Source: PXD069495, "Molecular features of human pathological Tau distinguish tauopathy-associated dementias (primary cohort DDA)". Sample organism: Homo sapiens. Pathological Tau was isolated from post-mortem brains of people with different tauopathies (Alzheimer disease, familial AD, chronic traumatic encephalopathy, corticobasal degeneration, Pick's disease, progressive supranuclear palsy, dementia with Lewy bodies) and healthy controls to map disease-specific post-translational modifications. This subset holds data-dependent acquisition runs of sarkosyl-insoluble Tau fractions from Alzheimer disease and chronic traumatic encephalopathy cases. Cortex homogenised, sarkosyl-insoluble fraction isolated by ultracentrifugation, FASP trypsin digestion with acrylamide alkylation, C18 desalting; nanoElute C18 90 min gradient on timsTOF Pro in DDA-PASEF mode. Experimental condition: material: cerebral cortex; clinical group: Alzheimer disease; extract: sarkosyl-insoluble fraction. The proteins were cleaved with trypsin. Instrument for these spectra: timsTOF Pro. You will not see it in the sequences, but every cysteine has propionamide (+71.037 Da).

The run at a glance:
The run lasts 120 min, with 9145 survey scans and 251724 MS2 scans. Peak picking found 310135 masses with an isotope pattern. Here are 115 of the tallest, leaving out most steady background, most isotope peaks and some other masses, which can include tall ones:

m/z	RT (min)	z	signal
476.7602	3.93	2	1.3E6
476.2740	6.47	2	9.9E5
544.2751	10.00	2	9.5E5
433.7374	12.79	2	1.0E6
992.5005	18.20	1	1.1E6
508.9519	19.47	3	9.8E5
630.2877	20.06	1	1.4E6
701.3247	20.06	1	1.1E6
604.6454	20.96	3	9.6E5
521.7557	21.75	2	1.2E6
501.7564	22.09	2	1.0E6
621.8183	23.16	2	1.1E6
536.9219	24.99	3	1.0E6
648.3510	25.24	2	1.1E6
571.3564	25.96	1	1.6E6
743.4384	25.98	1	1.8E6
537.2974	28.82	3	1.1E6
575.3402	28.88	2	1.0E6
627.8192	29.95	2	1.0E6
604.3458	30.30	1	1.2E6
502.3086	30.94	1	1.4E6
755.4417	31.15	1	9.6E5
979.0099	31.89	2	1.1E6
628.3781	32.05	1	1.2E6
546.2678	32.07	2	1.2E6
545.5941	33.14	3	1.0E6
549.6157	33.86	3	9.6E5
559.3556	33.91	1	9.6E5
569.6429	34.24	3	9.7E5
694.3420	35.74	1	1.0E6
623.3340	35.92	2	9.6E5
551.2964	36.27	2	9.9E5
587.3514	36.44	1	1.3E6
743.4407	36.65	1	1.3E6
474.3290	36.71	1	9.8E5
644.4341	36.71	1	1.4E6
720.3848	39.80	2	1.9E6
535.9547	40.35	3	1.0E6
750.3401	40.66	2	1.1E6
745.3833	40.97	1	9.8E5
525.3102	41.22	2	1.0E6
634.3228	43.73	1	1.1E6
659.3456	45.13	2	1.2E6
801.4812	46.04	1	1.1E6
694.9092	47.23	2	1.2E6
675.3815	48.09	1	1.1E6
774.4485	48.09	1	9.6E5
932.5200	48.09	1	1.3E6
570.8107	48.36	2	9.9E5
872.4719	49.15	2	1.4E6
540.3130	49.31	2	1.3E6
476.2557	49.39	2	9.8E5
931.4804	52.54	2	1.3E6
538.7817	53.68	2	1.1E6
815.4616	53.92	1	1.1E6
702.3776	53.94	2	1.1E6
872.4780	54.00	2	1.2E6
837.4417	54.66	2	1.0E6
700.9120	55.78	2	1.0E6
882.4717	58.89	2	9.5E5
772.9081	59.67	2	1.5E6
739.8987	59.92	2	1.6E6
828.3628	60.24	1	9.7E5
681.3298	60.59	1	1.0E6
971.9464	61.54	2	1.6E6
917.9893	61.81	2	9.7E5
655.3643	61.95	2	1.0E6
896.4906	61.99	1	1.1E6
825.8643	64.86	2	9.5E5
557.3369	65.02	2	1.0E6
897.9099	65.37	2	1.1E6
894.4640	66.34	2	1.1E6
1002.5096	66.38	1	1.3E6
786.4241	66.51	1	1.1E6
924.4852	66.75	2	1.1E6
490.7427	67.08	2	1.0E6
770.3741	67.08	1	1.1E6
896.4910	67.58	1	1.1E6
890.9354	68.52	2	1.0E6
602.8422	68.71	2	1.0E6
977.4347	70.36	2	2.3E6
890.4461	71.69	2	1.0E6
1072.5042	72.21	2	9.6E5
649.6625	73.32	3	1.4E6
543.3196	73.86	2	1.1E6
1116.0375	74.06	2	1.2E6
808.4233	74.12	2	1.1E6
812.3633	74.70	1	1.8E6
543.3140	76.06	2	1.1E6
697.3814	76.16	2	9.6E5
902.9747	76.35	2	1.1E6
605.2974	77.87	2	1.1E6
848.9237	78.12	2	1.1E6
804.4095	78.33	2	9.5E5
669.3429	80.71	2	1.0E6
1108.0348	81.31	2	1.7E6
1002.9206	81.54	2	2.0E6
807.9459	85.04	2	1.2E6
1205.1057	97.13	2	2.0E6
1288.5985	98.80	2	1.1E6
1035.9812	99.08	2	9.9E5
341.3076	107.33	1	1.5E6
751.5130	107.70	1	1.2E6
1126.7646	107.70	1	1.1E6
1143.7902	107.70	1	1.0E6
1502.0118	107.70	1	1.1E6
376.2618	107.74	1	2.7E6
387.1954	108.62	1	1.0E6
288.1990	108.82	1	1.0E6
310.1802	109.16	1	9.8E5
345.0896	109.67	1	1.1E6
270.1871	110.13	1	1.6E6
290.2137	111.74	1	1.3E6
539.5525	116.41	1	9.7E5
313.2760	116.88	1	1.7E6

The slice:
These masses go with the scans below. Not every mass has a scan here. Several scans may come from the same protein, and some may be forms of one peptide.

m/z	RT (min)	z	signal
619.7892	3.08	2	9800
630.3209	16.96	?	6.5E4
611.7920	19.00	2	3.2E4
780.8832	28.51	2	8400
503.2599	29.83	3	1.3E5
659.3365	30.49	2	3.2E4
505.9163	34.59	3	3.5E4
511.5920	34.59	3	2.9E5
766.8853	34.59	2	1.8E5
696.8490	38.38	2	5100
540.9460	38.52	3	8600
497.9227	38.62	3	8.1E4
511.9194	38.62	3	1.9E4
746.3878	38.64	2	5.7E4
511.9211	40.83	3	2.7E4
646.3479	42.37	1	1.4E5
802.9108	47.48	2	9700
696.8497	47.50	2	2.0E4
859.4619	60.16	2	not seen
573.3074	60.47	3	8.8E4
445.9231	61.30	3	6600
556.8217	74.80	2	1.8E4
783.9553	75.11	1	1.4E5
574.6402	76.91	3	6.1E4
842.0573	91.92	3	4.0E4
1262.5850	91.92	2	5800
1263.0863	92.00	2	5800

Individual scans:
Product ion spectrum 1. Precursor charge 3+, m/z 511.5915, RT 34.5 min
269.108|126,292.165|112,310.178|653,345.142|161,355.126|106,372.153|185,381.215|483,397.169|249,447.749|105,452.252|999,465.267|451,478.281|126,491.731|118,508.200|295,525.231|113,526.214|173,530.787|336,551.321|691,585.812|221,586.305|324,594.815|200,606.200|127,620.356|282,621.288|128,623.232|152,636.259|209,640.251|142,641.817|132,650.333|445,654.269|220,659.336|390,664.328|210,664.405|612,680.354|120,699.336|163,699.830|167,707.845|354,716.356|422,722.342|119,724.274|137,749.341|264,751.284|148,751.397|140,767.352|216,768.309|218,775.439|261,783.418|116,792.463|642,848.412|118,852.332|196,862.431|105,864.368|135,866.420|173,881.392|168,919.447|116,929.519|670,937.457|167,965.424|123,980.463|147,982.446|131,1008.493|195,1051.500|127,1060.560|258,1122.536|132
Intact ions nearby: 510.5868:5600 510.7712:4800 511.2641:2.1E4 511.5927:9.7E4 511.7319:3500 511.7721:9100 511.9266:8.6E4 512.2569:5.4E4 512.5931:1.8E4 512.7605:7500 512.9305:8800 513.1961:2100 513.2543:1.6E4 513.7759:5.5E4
Identified fragments:
310.178,y2
381.215,y3
452.252,y4
551.321,y5
664.405,y6
792.463,y7
929.519,y8
465.267,y8^2
1060.560,y9
530.787,y9^2
594.815,y10^2
659.336,y11^2
716.356,y12^2
345.142,b3
982.446,b8
491.731,b8^2
292.165,y2-18
775.439,y7-17
586.305,y10-17^2
650.333,y11-18^2
707.845,y12-17^2
724.274,b6-17
852.332,b7-17
965.424,b8-17
269.108,internal MH
372.153,internal NEQ
397.169,internal QMH
478.281,internal HQLV
526.214,internal EQMH
Proposed peptide: TNEQMHQLVAAYK
Match confidence: very strong, 99%
Other possibilities: none

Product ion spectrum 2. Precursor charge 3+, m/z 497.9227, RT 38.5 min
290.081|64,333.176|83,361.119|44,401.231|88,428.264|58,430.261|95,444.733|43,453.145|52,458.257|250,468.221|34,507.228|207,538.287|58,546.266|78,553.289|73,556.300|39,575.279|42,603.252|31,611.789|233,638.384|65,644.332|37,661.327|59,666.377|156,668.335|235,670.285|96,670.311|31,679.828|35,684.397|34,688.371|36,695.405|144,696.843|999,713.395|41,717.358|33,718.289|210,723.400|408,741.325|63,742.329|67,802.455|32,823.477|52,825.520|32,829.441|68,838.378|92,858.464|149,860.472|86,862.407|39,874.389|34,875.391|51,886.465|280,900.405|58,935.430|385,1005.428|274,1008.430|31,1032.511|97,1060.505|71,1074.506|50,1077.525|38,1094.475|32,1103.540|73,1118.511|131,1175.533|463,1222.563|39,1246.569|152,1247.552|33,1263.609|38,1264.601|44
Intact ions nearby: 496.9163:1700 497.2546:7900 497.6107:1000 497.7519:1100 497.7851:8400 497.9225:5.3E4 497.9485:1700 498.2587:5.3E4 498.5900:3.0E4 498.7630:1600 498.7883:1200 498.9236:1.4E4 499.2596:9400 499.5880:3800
Identified fragments:
333.176,y3
507.228,y4
670.285,y5
741.325,y6
838.378,y7
935.430,y8
468.221,y8^2
546.266,y9^2
1222.563,y10
611.789,y10^2
668.335,y11^2
696.843,y12^2
1074.506,y9-17
361.119,internal CDA
401.231,internal LMR
453.145,internal YCD
458.257,internal GLMR
718.289,internal PPAYCD
Proposed peptide: VGLMRPPAYCDAK
Match confidence: very strong, 99%
Other possibilities: none

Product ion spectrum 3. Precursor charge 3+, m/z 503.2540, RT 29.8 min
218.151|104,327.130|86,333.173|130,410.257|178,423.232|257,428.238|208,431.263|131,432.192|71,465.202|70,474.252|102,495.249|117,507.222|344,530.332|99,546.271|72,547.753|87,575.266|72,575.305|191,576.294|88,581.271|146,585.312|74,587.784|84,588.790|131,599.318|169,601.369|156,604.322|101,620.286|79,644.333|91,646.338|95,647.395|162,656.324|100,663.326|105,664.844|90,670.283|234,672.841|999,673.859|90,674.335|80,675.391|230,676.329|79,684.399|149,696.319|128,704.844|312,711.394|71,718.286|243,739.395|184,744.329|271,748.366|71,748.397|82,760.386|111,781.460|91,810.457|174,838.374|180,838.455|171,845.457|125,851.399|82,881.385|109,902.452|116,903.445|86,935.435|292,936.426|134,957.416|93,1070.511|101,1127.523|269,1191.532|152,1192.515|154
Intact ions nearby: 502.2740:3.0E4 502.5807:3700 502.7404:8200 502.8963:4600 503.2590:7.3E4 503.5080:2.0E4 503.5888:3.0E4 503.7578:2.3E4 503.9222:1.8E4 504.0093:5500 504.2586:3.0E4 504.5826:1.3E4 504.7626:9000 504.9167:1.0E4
Relative to scan 2, this peptide measures about 15.99 Da heavier. Recurring here: scan 2's y3, y4, y5, y7, y8 and y9^2. Shifted by that mass, divided by the ion's charge: that scan's y11^2 to 676.329, y12^2 to 704.844.
Identified fragments:
218.151,y2
333.173,y3
507.222,y4
670.283,y5
838.374,y7
935.435,y8
546.271,y9^2
676.329,y11^2
704.844,y12^2
838.455,b8
327.130,y5-17^2
644.333,y11-64^2
672.841,y12-64^2
696.319,y12-17^2
474.252,internal GLM[Oxidation]R
718.286,internal PPAYCD
Proposed peptide: VGLM[Oxidation]RPPAYCDAK
Match confidence: very strong, 98%
Other possibilities: none

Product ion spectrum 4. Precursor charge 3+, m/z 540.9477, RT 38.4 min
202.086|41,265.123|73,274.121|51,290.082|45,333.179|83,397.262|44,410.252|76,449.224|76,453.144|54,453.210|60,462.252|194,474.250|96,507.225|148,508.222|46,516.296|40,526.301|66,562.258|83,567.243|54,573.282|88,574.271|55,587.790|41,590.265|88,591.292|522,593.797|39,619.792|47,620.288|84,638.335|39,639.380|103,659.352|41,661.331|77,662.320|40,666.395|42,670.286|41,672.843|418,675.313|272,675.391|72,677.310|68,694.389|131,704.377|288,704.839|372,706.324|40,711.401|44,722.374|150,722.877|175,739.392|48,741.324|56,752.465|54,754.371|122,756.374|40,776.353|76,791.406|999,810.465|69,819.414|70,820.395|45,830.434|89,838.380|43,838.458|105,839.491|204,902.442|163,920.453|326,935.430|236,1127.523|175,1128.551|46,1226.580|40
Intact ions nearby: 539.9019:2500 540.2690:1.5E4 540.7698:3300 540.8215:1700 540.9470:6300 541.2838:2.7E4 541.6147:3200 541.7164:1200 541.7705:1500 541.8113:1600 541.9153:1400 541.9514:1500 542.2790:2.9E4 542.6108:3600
Against scan 3, the neutral mass is about 113.08 Da heavier. Shared peaks include that scan's y3, y4, y5, y7, y8 and y12^2.
Identified fragments:
333.179,y3
507.225,y4
670.286,y5
741.324,y6
838.380,y7
935.430,y8
619.792,y10^2
704.839,y12^2
754.371,y13^2
587.790,y10-64^2
672.843,y12-64^2
722.374,y13-64^2
722.877,y13-64^2 isotope
Proposed peptide: IVGLM[Oxidation]RPPAYCDAK
Match confidence: strong, 90%
Other possibilities: none

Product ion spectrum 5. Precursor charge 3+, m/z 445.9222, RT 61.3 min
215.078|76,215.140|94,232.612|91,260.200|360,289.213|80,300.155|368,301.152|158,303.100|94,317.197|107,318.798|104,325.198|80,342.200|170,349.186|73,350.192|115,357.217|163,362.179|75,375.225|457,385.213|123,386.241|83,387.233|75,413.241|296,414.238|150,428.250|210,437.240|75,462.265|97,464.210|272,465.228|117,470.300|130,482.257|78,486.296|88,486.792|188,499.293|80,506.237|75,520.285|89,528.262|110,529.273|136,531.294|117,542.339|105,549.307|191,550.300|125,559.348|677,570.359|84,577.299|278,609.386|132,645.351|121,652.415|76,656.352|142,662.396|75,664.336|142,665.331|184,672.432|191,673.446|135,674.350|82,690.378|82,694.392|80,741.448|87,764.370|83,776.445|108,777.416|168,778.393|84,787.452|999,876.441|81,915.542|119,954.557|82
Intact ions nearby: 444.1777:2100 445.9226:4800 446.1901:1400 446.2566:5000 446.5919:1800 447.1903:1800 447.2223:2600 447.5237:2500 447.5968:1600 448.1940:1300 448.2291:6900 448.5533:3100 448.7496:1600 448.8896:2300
Identified fragments:
260.200,y2
375.225,y3
559.348,y5
672.432,y6
787.452,y7
915.542,y8
486.792,y9^2
549.307,b5
664.336,b6
777.416,b7
357.217,y3-18
428.250,y4-18
954.557,y9-18
531.294,b5-18
437.240,b8-17^2
300.155,internal IAD
301.152,internal GKD
349.186,internal YGK
413.241,internal DLIA
414.238,internal GKDL
470.300,internal KDLI
Proposed peptide: SLYGKDLIADLK
Match confidence: very strong, 99%
Other possibilities: none

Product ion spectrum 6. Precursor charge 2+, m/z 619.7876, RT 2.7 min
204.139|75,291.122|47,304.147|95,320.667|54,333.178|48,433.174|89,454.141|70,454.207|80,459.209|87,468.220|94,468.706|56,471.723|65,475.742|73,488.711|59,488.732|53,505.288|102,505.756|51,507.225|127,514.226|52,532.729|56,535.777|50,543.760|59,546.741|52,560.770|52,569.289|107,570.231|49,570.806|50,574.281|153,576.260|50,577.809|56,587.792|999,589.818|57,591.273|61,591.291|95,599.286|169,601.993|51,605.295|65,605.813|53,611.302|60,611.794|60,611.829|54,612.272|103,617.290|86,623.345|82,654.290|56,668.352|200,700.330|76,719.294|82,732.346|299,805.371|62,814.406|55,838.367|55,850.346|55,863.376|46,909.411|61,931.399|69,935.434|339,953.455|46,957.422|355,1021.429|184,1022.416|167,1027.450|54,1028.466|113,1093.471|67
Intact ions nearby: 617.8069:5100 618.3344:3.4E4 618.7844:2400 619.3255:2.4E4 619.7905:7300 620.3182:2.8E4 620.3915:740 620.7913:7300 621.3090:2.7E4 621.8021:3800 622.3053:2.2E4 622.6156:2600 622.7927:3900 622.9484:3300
Against scan 3, the neutral mass is about 269.18 Da lighter. Recurring here: scan 3's y3, y4 and y8. Moved by the same mass: scan 3's b8 to 569.289 (b5 here).
Identified fragments:
333.178,y3
507.225,y4
935.434,y8
468.220,y8^2
304.147,b2
569.289,b5
732.346,b6
1021.429,b8
546.741,b9^2
459.209,y8-18^2
505.288,b5-64
668.352,b6-64
957.422,b8-64
1028.466,b9-64
587.792,p-64^2
Proposed peptide: M[Oxidation]RPPAYCDAK
Match confidence: very strong, 99%
Other possibilities: none

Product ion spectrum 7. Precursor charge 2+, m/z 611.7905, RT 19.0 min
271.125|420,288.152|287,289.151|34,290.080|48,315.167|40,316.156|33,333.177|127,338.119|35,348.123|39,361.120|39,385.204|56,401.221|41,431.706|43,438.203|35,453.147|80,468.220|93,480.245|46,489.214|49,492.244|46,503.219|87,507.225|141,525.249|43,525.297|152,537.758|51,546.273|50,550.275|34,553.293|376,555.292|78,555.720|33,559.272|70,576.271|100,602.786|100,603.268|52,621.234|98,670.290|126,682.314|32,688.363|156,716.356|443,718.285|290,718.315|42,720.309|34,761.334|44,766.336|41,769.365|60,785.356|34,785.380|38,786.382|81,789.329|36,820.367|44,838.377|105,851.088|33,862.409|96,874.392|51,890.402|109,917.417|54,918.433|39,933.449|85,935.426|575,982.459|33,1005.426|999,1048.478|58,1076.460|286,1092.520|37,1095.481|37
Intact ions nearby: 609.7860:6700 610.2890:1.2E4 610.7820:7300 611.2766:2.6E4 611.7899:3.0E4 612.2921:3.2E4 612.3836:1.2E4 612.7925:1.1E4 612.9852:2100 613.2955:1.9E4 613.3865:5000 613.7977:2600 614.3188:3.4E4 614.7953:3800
Relative to scan 6, the neutral mass is about 15.99 Da lighter. The peaks in common include that scan's y3, y4, y8 and y8^2. Shifted by that mass: that scan's b2 to 288.152, b5 to 553.293, b6 to 716.356, b8 to 1005.426.
Identified fragments:
333.177,y3
507.225,y4
670.290,y5
838.377,y7
935.426,y8
468.220,y8^2
546.273,y9^2
288.152,b2
385.204,b3
553.293,b5
716.356,b6
890.402,b7
1005.426,b8
503.219,b8^2
1076.460,b9
315.167,y3-18
489.214,y4-18
820.367,y7-18
917.417,y8-18
537.758,y9-17^2
271.125,b2-17
525.297,a5
688.363,a6
862.409,a7
1048.478,a9
602.786,p-18^2
290.080,internal CD
338.119,internal YC
361.120,internal CDA
453.147,internal YCD
621.234,internal PAYCD
718.285,internal PPAYCD
Proposed peptide: MRPPAYCDAK
Match confidence: very strong, 99%
Other possibilities: none

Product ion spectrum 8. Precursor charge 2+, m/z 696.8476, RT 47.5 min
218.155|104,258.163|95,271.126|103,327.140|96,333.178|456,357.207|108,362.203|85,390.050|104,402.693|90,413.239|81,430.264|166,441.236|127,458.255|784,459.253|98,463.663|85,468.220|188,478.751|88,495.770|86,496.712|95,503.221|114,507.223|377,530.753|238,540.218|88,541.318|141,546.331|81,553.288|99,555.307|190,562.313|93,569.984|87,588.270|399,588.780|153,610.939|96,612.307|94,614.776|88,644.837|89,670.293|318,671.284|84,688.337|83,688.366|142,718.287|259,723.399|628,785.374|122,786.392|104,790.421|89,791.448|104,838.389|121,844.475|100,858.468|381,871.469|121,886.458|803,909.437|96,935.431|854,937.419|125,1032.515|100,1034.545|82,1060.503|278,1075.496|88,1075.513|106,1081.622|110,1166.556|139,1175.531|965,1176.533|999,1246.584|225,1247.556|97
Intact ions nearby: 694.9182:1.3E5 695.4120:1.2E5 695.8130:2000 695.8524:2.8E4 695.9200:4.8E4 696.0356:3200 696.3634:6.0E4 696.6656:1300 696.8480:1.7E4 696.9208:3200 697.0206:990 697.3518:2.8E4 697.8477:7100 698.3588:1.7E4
Compared with scan 2, this peptide measures about 99.07 Da lighter. Recurring here: scan 2's y3, y4, y5, y7, y8 and y8^2.
Identified fragments:
333.178,y3
507.223,y4
670.293,y5
838.389,y7
935.431,y8
468.220,y8^2
458.255,b4
555.307,b5
723.399,b7
362.203,b7^2
886.458,b8
1060.503,b9
530.753,b9^2
1175.531,b10
588.270,b10^2
1246.584,b11
441.236,b4-17
614.776,b11-18^2
430.264,a4
858.468,a8
1032.515,a9
688.337,p-17^2
718.287,internal PPAYCD
1176.533,b10 isotope
Proposed peptide: GLMRPPAYCDAK
Match confidence: very strong, 99%
Other possibilities: none

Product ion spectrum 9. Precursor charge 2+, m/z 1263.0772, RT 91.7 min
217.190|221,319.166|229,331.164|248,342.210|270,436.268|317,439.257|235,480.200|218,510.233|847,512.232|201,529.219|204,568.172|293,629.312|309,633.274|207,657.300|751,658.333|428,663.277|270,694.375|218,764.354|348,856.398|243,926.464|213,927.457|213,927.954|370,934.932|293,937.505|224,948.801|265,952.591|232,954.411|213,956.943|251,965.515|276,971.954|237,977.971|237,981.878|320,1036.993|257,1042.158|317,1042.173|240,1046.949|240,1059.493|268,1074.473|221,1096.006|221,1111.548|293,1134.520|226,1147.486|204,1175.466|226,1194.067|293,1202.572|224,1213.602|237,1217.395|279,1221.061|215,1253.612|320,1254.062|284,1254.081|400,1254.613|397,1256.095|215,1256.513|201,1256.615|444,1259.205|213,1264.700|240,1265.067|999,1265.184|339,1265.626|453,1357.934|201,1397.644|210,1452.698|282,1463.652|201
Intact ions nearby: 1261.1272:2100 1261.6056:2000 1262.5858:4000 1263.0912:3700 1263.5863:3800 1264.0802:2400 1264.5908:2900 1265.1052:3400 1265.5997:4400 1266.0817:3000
Identified fragments: no assignments
Proposed peptide: not identified

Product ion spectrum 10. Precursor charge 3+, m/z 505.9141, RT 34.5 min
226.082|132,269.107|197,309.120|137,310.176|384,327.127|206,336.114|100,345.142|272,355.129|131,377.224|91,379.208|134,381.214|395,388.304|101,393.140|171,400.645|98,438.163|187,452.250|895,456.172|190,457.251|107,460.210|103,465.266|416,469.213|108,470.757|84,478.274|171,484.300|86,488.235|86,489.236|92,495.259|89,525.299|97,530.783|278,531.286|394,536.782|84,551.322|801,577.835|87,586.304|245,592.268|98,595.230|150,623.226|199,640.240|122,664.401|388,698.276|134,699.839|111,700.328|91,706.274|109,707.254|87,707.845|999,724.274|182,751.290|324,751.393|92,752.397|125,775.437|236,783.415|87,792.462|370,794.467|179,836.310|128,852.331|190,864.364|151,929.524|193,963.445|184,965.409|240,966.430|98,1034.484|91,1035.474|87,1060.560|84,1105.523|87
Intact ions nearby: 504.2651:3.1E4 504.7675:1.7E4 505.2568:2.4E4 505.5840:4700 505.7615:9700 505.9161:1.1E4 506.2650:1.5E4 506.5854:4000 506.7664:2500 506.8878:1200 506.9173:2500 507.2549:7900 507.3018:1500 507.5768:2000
Compared with scan 1, this peptide measures about 17.03 Da lighter. The peaks in common include scan 1's y4, y5, y6, y7, y8, y8^2, y9 and y9^2. Moved by the same mass, divided by the ion's charge: scan 1's b8 to 965.409, y10^2 to 586.304, y12^2 to 707.845.
Identified fragments:
310.176,y2
381.214,y3
452.250,y4
551.322,y5
664.401,y6
792.462,y7
929.524,y8
465.266,y8^2
1060.560,y9
530.783,y9^2
586.304,y10^2
707.845,y12^2
345.142,b3
456.172,b4
724.274,b6
852.331,b7
965.409,b8
775.437,y7-17
327.127,b3-18
438.163,b4-18
707.254,b6-17
269.107,internal MH
379.208,internal HQL
Proposed peptide: TNEQ[Ammonia-loss]MHQLVAAYK
Match confidence: strong, 90%
Other possibilities: none

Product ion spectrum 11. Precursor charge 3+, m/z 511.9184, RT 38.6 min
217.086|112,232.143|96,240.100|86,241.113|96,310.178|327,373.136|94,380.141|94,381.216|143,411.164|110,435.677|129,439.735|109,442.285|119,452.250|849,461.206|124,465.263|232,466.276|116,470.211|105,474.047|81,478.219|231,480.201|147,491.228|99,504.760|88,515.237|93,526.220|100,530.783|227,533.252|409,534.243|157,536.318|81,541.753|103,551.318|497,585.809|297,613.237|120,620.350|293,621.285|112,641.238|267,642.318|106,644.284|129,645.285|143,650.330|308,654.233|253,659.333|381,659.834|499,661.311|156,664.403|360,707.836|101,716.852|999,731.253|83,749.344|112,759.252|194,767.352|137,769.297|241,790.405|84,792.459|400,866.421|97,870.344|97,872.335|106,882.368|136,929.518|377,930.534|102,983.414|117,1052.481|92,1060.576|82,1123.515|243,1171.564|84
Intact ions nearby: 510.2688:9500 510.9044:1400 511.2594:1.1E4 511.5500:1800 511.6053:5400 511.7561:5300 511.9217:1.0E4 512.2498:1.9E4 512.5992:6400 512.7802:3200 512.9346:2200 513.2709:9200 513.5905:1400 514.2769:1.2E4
Against scan 1, the neutral mass is about 0.98 Da heavier. The peaks in common include that scan's y5, y6, y7, y8, y8^2, y9, y9^2 and y11^2. Moved by the same mass, divided by the ion's charge: that scan's b8 to 983.414, y12^2 to 716.852.
Identified fragments:
310.178,y2
381.216,y3
452.250,y4
551.318,y5
664.403,y6
792.459,y7
929.518,y8
465.263,y8^2
1060.576,y9
530.783,y9^2
659.333,y11^2
716.852,y12^2
217.086,b2
870.344,b7
435.677,b7^2
983.414,b8
541.753,b9^2
650.330,y11-18^2
707.836,y12-18^2
373.136,internal N[Deamidated]EQ
659.834,y11^2 isotope
Proposed peptide: TN[Deamidated]EQMHQLVAAYK
Match confidence: very strong, 98%
Other possibilities: none

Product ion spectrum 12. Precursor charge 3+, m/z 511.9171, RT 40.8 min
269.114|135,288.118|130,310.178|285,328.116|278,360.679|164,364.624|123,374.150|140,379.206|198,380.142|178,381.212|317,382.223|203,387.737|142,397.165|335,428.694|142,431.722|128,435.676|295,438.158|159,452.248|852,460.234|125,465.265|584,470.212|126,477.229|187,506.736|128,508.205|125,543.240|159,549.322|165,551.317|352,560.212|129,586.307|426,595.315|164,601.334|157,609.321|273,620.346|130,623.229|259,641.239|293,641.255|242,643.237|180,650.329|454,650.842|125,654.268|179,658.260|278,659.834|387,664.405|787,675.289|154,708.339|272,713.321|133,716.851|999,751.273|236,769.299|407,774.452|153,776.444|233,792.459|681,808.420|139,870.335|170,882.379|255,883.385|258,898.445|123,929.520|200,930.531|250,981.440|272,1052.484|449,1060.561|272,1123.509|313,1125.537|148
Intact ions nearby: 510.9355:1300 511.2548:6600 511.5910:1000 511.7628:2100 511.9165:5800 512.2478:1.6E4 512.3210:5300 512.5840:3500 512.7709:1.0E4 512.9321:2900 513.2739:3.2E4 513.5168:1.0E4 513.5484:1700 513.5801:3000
Same precursor as scan 11, but 2 min later. A modification may sit on another residue here, which would move the fragments between the two sites. The peaks in common include that scan's y4, y5, y6, y7, y8, y8^2, y9 and y12^2.
Identified fragments:
310.178,y2
381.212,y3
452.248,y4
551.317,y5
664.405,y6
792.459,y7
929.520,y8
465.265,y8^2
1060.561,y9
595.315,y10^2
659.834,y11^2
716.851,y12^2
870.335,b7
435.676,b7^2
708.339,y12-17^2
328.116,b3-17
397.165,internal MHQ
Proposed peptide: TNEQ[Deamidated]MHQLVAAYK
Match confidence: weak, 55%
Other possibilities: TN[Deamidated]EQMHQLVAAYK, weak, 40%
The site of the modification is ambiguous.

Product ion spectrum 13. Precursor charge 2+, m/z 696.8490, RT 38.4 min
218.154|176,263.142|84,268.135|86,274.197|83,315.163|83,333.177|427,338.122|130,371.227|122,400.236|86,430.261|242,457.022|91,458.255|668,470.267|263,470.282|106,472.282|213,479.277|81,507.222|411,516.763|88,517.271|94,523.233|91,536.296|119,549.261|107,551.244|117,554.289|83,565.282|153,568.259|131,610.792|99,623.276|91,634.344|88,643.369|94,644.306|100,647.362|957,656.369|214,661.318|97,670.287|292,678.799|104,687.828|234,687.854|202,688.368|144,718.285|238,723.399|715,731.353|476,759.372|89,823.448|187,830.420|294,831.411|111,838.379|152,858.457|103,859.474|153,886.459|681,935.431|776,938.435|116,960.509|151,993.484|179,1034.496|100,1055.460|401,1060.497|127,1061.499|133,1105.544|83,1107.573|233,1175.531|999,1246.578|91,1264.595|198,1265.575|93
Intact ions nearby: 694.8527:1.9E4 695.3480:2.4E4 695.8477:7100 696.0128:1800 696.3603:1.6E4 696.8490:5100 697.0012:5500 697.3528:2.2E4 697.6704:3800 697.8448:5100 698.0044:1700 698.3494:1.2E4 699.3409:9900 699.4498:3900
The same precursor as scan 8, but 9 min earlier. Recurring here: scan 8's b9, b10, b11, y3, y4, y5, y7 and y8.
Identified fragments:
218.154,y2
333.177,y3
507.222,y4
670.287,y5
838.379,y7
935.431,y8
458.255,b4
723.399,b7
886.459,b8
1060.497,b9
1175.531,b10
1246.578,b11
315.163,y3-18
634.344,b6-18
430.261,a4
687.828,p-18^2
718.285,internal PPAYCD
1061.499,b9 isotope
Proposed peptide: GLMRPPAYCDAK
Match confidence: very strong, 99%
Other possibilities: none

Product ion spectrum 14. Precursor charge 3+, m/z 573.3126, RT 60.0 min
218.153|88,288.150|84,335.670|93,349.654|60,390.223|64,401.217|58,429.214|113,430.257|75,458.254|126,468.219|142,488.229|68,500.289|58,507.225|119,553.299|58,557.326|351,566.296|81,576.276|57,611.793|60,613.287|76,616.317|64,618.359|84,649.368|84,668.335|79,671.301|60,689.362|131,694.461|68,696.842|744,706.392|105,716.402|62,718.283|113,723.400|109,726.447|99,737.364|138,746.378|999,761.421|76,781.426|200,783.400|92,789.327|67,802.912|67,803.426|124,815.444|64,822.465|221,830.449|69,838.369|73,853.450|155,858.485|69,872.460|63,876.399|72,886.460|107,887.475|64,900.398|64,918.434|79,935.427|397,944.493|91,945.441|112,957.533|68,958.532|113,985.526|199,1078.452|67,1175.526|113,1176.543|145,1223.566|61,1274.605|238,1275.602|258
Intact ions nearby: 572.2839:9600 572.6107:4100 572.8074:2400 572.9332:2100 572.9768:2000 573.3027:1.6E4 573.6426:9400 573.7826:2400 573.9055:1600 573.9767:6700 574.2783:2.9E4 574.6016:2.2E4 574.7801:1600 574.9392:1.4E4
Relative to scan 2, this peptide measures about 226.17 Da heavier. The peaks in common include scan 2's y4, y7, y8, y8^2, y10^2, y11^2 and y12^2.
Identified fragments:
218.153,y2
507.225,y4
838.369,y7
935.427,y8
468.219,y8^2
611.793,y10^2
668.335,y11^2
696.842,y12^2
746.378,y13^2
802.912,y14^2
737.364,y13-18^2
429.214,internal PPAY
458.254,internal GLMR
718.283,internal PPAYCD
Proposed peptide: LIVGLMRPPAYCDAK
Match confidence: very strong, 99%
Other possibilities: none

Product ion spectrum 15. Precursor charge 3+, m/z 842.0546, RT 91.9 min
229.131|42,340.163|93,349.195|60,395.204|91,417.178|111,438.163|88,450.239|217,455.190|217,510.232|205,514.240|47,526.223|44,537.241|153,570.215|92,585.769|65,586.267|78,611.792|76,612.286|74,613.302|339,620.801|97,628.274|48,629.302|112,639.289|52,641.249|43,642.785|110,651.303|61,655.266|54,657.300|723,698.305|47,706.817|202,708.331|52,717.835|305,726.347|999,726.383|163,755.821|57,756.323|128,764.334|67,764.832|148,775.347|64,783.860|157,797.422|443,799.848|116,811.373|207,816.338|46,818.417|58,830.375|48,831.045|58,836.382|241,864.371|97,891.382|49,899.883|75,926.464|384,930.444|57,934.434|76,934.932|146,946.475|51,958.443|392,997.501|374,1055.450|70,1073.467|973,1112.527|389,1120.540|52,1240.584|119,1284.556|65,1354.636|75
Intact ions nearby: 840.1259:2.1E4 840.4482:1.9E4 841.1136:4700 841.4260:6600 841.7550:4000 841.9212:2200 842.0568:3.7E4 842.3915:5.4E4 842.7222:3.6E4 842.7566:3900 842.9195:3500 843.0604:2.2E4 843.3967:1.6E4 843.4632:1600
Identified fragments:
349.195,y3
450.239,y4
613.302,y5
726.383,y6
797.422,y7
926.464,y8
997.501,y9
1112.527,y10
1240.584,y11
620.801,y11^2
1354.636,y12
726.347,y13^2
783.860,y14^2
934.434,y17^2
395.204,b4
510.232,b5
657.300,b6
811.373,b8
958.443,b9
1073.467,b10
537.241,b10^2
585.769,b11^2
1284.556,b12
642.785,b12^2
706.817,b13^2
764.334,b14^2
799.848,b15^2
864.371,b16^2
899.883,b17^2
611.792,y11-18^2
612.286,y11-17^2
717.835,y13-17^2
775.347,y14-17^2
639.289,b6-18
1055.450,b10-18
698.305,b13-17^2
755.821,b14-17^2
891.382,b17-17^2
629.302,a6
930.444,a9
836.382,p-17^3
340.163,internal PNQ
417.178,internal DFPG
455.190,internal DPNQ
526.223,internal PNQDA
628.274,internal PGFDPN
655.266,internal PNQDAE
586.267,b11^2 isotope
934.932,y17^2 isotope
Proposed peptide: GSIHDFPGFDPNQDAEALYTAMK
Match confidence: very strong, 99%
Other possibilities: none

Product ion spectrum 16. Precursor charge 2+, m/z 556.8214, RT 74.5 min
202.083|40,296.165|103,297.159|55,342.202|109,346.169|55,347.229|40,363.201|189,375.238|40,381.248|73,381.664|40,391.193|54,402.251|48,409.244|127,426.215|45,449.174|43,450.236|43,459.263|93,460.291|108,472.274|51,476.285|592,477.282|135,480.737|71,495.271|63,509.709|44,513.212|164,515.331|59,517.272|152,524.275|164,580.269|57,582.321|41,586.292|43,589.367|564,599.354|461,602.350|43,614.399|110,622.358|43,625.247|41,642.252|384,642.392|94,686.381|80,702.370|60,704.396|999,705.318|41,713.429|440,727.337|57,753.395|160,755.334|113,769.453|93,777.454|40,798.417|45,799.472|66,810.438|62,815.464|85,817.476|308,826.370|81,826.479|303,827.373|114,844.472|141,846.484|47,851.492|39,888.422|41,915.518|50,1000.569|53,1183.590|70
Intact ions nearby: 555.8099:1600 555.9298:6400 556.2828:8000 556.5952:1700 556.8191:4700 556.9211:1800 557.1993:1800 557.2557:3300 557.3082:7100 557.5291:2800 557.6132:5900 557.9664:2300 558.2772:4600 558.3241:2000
Identified fragments:
363.201,y3
476.285,y4
589.367,y5
704.396,y6
817.476,y7
296.165,b3
409.244,b4
524.275,b5
851.492,b8
346.169,y3-17
459.263,y4-17
686.381,y6-18
799.472,y7-18
342.202,internal ILD
Proposed peptide: [Glu->pyro-Glu]-EAILDIITSR
Match confidence: moderate, 75%
Other possibilities: none

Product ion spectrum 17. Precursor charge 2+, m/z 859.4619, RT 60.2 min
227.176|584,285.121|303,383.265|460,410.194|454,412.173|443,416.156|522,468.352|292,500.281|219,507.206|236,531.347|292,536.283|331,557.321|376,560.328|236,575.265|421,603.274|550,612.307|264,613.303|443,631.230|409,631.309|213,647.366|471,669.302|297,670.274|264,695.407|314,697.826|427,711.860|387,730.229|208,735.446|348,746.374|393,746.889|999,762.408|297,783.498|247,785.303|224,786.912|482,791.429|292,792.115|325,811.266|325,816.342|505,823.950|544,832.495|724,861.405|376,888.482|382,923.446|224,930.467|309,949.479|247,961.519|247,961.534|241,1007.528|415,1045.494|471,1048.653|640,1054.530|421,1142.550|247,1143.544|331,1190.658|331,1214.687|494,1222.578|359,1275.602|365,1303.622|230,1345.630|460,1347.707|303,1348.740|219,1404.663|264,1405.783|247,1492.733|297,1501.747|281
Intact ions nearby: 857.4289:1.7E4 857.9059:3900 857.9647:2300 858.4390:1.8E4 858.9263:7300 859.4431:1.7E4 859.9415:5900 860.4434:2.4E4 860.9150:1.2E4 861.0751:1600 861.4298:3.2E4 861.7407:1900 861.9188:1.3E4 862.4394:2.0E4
Against scan 7, the neutral mass is about 495.34 Da heavier. Shared peaks include scan 7's y5. Shifted by that mass: that scan's b2 to 783.498 (b7 here), b5 to 1048.653 (b10 here).
Identified fragments:
670.274,y5
1222.578,y10
746.374,y13^2
227.176,b2
383.265,b4
783.498,b7
1048.653,b10
603.274,y10-17^2
Proposed peptide: LIVGLMRPPAYCDAK
Match confidence: strong, 90%
Other possibilities: none

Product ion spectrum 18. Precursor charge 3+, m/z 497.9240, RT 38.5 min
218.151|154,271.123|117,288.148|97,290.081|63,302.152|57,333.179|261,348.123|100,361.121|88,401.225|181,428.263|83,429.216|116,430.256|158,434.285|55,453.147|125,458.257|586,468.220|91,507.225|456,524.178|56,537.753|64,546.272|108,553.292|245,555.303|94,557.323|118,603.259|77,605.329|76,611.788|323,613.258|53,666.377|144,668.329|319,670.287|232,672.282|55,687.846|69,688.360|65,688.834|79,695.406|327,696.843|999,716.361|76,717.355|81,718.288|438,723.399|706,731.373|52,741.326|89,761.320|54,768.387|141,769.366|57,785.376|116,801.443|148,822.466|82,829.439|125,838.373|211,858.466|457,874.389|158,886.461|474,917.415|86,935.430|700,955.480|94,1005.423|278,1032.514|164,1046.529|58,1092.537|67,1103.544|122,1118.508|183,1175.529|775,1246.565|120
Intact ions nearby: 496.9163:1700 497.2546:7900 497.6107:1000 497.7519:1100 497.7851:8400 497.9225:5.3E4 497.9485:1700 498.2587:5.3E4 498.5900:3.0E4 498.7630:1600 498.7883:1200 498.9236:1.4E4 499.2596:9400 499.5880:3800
Same precursor as scan 2 and at about the same time. Shared peaks include that scan's y6, y7, y8, y8^2, y9^2, y10^2, y11^2 and y12^2.
Identified fragments:
218.151,y2
333.179,y3
507.225,y4
670.287,y5
741.326,y6
838.373,y7
935.430,y8
468.220,y8^2
546.272,y9^2
611.788,y10^2
668.329,y11^2
696.843,y12^2
401.225,b4
557.323,b5
822.466,b8
917.415,y8-18
537.753,y9-17^2
687.846,y12-18^2
302.152,internal GLM
361.121,internal CDA
429.216,internal PPAY
453.147,internal YCD
458.257,internal GLMR
524.178,internal AYCD
603.259,internal PPAYC
718.288,internal PPAYCD
Proposed peptide: VGLMRPPAYCDAK
Match confidence: very strong, 99%
Other possibilities: none

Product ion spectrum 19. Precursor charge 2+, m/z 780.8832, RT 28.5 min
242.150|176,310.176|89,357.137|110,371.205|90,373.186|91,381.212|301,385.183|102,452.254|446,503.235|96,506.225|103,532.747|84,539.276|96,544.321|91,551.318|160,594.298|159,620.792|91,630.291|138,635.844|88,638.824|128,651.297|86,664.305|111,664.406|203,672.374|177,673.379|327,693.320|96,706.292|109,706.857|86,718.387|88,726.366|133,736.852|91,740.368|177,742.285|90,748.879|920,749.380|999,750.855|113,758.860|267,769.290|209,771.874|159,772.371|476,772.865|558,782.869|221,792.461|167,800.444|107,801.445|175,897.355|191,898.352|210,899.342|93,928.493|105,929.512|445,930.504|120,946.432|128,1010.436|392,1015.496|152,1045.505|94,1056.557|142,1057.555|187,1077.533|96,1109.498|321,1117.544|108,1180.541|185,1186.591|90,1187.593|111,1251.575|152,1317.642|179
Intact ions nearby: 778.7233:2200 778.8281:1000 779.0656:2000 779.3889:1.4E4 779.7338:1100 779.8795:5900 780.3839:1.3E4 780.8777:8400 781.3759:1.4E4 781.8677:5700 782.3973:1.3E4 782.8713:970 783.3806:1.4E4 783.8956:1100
Identified fragments:
310.176,y2
381.212,y3
452.254,y4
551.318,y5
664.406,y6
792.461,y7
929.512,y8
1317.642,y11
769.290,b6
897.355,b7
1010.436,b8
1109.498,b9
1180.541,b10
1251.575,b11
771.874,p-18^2
772.371,p-17^2
242.150,internal VAA
898.352,b7 isotope
Proposed peptide: [Formyl]-TNEQMHQLVAAYK
Match confidence: weak, 40%
Other possibilities: T[Formyl]NEQMHQLVAAYK, very weak, 25%
The site of the modification is ambiguous.

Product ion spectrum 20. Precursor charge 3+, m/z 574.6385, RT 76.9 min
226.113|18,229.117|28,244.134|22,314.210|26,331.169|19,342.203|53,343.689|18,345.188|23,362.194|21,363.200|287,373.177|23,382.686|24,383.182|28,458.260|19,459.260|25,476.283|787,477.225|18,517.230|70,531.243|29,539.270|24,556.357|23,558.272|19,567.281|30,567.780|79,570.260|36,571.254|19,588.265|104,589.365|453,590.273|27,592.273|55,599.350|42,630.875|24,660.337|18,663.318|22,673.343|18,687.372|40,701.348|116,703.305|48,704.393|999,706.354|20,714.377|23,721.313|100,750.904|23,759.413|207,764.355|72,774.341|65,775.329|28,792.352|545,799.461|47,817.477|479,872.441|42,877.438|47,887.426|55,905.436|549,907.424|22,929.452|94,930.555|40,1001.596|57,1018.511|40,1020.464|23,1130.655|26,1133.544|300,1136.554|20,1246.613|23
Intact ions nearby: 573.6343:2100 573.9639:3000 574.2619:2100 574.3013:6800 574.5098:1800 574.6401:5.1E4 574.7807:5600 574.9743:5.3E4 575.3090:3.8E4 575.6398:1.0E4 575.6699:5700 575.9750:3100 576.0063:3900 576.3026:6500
Identified fragments:
363.200,y3
476.283,y4
589.365,y5
704.393,y6
817.477,y7
930.555,y8
1001.596,y9
1130.655,y10
759.413,y14^2
592.273,b6
721.313,b7
792.352,b8
905.436,b9
1018.511,b10
1133.544,b11
567.281,b11^2
1246.613,b12
345.188,y3-18
459.260,y4-17
343.689,y6-18^2
799.461,y7-18
750.904,y14-17^2
703.305,b7-18
774.341,b8-18
775.329,b8-17
887.426,b9-18
558.272,b11-18^2
764.355,a8
877.438,a9
229.117,internal LD
342.203,internal ILD
Proposed peptide: GFGSDKEAILDIITSR
Match confidence: very strong, 99%
Other possibilities: none

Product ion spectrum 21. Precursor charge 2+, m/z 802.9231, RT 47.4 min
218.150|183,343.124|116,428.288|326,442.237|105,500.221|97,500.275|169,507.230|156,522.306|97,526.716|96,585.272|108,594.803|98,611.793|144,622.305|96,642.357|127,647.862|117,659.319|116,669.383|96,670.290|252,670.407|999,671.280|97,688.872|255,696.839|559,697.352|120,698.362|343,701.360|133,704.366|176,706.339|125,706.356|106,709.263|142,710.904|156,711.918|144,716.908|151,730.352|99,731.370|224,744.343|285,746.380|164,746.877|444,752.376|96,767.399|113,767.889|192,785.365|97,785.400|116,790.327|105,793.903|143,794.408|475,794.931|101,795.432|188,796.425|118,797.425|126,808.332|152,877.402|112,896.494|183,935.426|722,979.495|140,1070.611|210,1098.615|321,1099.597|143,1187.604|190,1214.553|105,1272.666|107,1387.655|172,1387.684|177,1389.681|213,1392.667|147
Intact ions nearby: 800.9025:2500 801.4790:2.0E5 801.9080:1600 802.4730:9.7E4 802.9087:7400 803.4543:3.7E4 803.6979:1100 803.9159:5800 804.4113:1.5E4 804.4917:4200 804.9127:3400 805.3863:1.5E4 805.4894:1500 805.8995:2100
Relative to scan 4, this peptide measures about 15.99 Da lighter. Shared peaks include scan 4's y4, y5 and y8. Shifted by that mass, divided by the ion's charge: scan 4's y10^2 to 611.793, y12^2 to 696.839, y13^2 to 746.380.
Identified fragments:
218.150,y2
507.230,y4
670.290,y5
935.426,y8
611.793,y10^2
1392.667,y12
696.839,y12^2
746.380,y13^2
670.407,b6
1098.615,b10
1272.666,b11
1387.684,b12
659.319,y11-18^2
793.903,p-18^2
794.408,p-17^2
Proposed peptide: IVGLMRPPAYCDAK
Match confidence: very strong, 99%
Other possibilities: none

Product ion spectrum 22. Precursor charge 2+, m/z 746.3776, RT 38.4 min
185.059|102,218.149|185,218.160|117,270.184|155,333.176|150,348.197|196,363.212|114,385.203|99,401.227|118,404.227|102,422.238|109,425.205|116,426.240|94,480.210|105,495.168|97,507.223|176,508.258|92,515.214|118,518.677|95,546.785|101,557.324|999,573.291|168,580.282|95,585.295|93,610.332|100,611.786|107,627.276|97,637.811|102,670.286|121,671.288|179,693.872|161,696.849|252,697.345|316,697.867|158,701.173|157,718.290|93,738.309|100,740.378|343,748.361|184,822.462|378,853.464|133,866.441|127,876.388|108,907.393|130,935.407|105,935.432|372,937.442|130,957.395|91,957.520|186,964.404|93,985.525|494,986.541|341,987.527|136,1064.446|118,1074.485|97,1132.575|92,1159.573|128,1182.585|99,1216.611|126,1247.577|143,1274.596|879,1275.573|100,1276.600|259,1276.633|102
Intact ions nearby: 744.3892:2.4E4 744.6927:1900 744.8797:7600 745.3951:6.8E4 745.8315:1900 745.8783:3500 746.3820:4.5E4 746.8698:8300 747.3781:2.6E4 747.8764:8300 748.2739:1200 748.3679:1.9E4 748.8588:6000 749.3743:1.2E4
Same neutral mass as scan 2, in a different charge state and at about the same time. Shared peaks include that scan's y3, y4, y5, y8, y10^2 and y12^2.
Identified fragments:
218.149,y2
333.176,y3
507.223,y4
670.286,y5
935.432,y8
611.786,y10^2
696.849,y12^2
270.184,b3
401.227,b4
557.324,b5
822.462,b8
985.525,b9
1159.573,b10
580.282,b10^2
1274.596,b11
637.811,b11^2
1074.485,y9-17
385.203,internal MRP
718.290,internal PPAYCD
697.345,y12^2 isotope
Proposed peptide: VGLMRPPAYCDAK
Match confidence: very strong, 99%
Other possibilities: none

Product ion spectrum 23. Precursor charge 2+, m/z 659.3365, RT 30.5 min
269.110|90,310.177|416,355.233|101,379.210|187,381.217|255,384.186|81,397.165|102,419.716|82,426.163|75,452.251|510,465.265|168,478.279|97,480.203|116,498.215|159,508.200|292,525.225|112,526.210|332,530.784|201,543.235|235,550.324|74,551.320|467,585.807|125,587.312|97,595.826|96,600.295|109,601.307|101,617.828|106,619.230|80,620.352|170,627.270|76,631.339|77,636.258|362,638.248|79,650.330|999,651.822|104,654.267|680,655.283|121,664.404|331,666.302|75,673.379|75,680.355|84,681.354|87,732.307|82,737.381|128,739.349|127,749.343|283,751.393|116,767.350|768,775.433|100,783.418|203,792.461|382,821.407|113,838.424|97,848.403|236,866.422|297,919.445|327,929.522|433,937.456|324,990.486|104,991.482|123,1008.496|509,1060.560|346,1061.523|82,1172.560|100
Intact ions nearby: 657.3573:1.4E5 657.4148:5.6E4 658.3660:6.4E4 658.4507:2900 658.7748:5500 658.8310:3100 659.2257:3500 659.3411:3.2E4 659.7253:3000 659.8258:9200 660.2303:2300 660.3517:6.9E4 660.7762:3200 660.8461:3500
Relative to scan 1, the neutral mass is about 215.09 Da lighter. The peaks in common include that scan's y4, y5, y6, y7, y8, y8^2, y9 and y9^2. Shifted by that mass: scan 1's b8 to 767.350 (b6 here).
Identified fragments:
310.177,y2
381.217,y3
452.251,y4
551.320,y5
664.404,y6
792.461,y7
929.522,y8
465.265,y8^2
1060.560,y9
530.784,y9^2
526.210,b4
654.267,b5
767.350,b6
866.422,b7
937.456,b8
1008.496,b9
775.433,y7-17
508.200,b4-18
636.258,b5-18
749.343,b6-18
848.403,b7-18
919.445,b8-18
990.486,b9-18
498.215,a4
838.424,a7
650.330,p-18^2
269.110,internal MH
355.233,internal LVAA
379.210,internal HQL
397.165,internal QMH
478.279,internal HQLV
525.225,internal QMHQ
991.482,b9-18 isotope
Proposed peptide: EQMHQLVAAYK
Match confidence: very strong, 99%
Other possibilities: none

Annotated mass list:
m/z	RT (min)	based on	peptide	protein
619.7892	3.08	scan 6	M[Oxidation]RPPAYCDAK	ANXA6
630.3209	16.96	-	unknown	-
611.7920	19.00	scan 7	MRPPAYCDAK	ANXA6
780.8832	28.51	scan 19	[Formyl]-TNEQMHQLVAAYK (only a guess)	ANXA6, if the peptide is right
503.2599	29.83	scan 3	VGLM[Oxidation]RPPAYCDAK	ANXA6
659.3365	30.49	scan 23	EQMHQLVAAYK	ANXA6
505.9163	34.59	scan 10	TNEQ[Ammonia-loss]MHQLVAAYK	ANXA6
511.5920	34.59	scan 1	TNEQMHQLVAAYK	ANXA6
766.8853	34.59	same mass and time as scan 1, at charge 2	TNEQMHQLVAAYK	ANXA6
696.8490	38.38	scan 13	GLMRPPAYCDAK	ANXA6
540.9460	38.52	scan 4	IVGLM[Oxidation]RPPAYCDAK	ANXA6
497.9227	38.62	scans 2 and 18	VGLMRPPAYCDAK	ANXA6
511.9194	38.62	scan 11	TN[Deamidated]EQMHQLVAAYK	ANXA6
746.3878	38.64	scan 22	VGLMRPPAYCDAK	ANXA6
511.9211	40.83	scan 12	TNEQ[Deamidated]MHQLVAAYK (site uncertain)	ANXA6
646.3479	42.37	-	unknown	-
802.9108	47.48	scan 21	IVGLMRPPAYCDAK	ANXA6
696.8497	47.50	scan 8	GLMRPPAYCDAK	ANXA6
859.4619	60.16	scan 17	LIVGLMRPPAYCDAK	ANXA6
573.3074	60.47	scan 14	LIVGLMRPPAYCDAK	ANXA6
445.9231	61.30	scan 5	SLYGKDLIADLK	ANXA6
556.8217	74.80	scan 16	[Glu->pyro-Glu]-EAILDIITSR (uncertain)	ANXA6, if the peptide is right
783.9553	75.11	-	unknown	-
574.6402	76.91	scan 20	GFGSDKEAILDIITSR	ANXA6
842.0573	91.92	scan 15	GSIHDFPGFDPNQDAEALYTAMK	ANXA6
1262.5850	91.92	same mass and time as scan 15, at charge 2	GSIHDFPGFDPNQDAEALYTAMK	ANXA6
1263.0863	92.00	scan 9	unknown	-

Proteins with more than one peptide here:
- Scans 1, 2, 3, 4, 5, 6, 7, 8, 10, 11, 12, 13, 14, 15, 17, 18, 20, 21, 22 and 23: 10 peptides of Annexin A6 (ANXA6, P08133). These scans cover residues 12-50, 64-75, 85-99 and 123-135 of its 673 residues. Scans 16 and 19 may belong here too.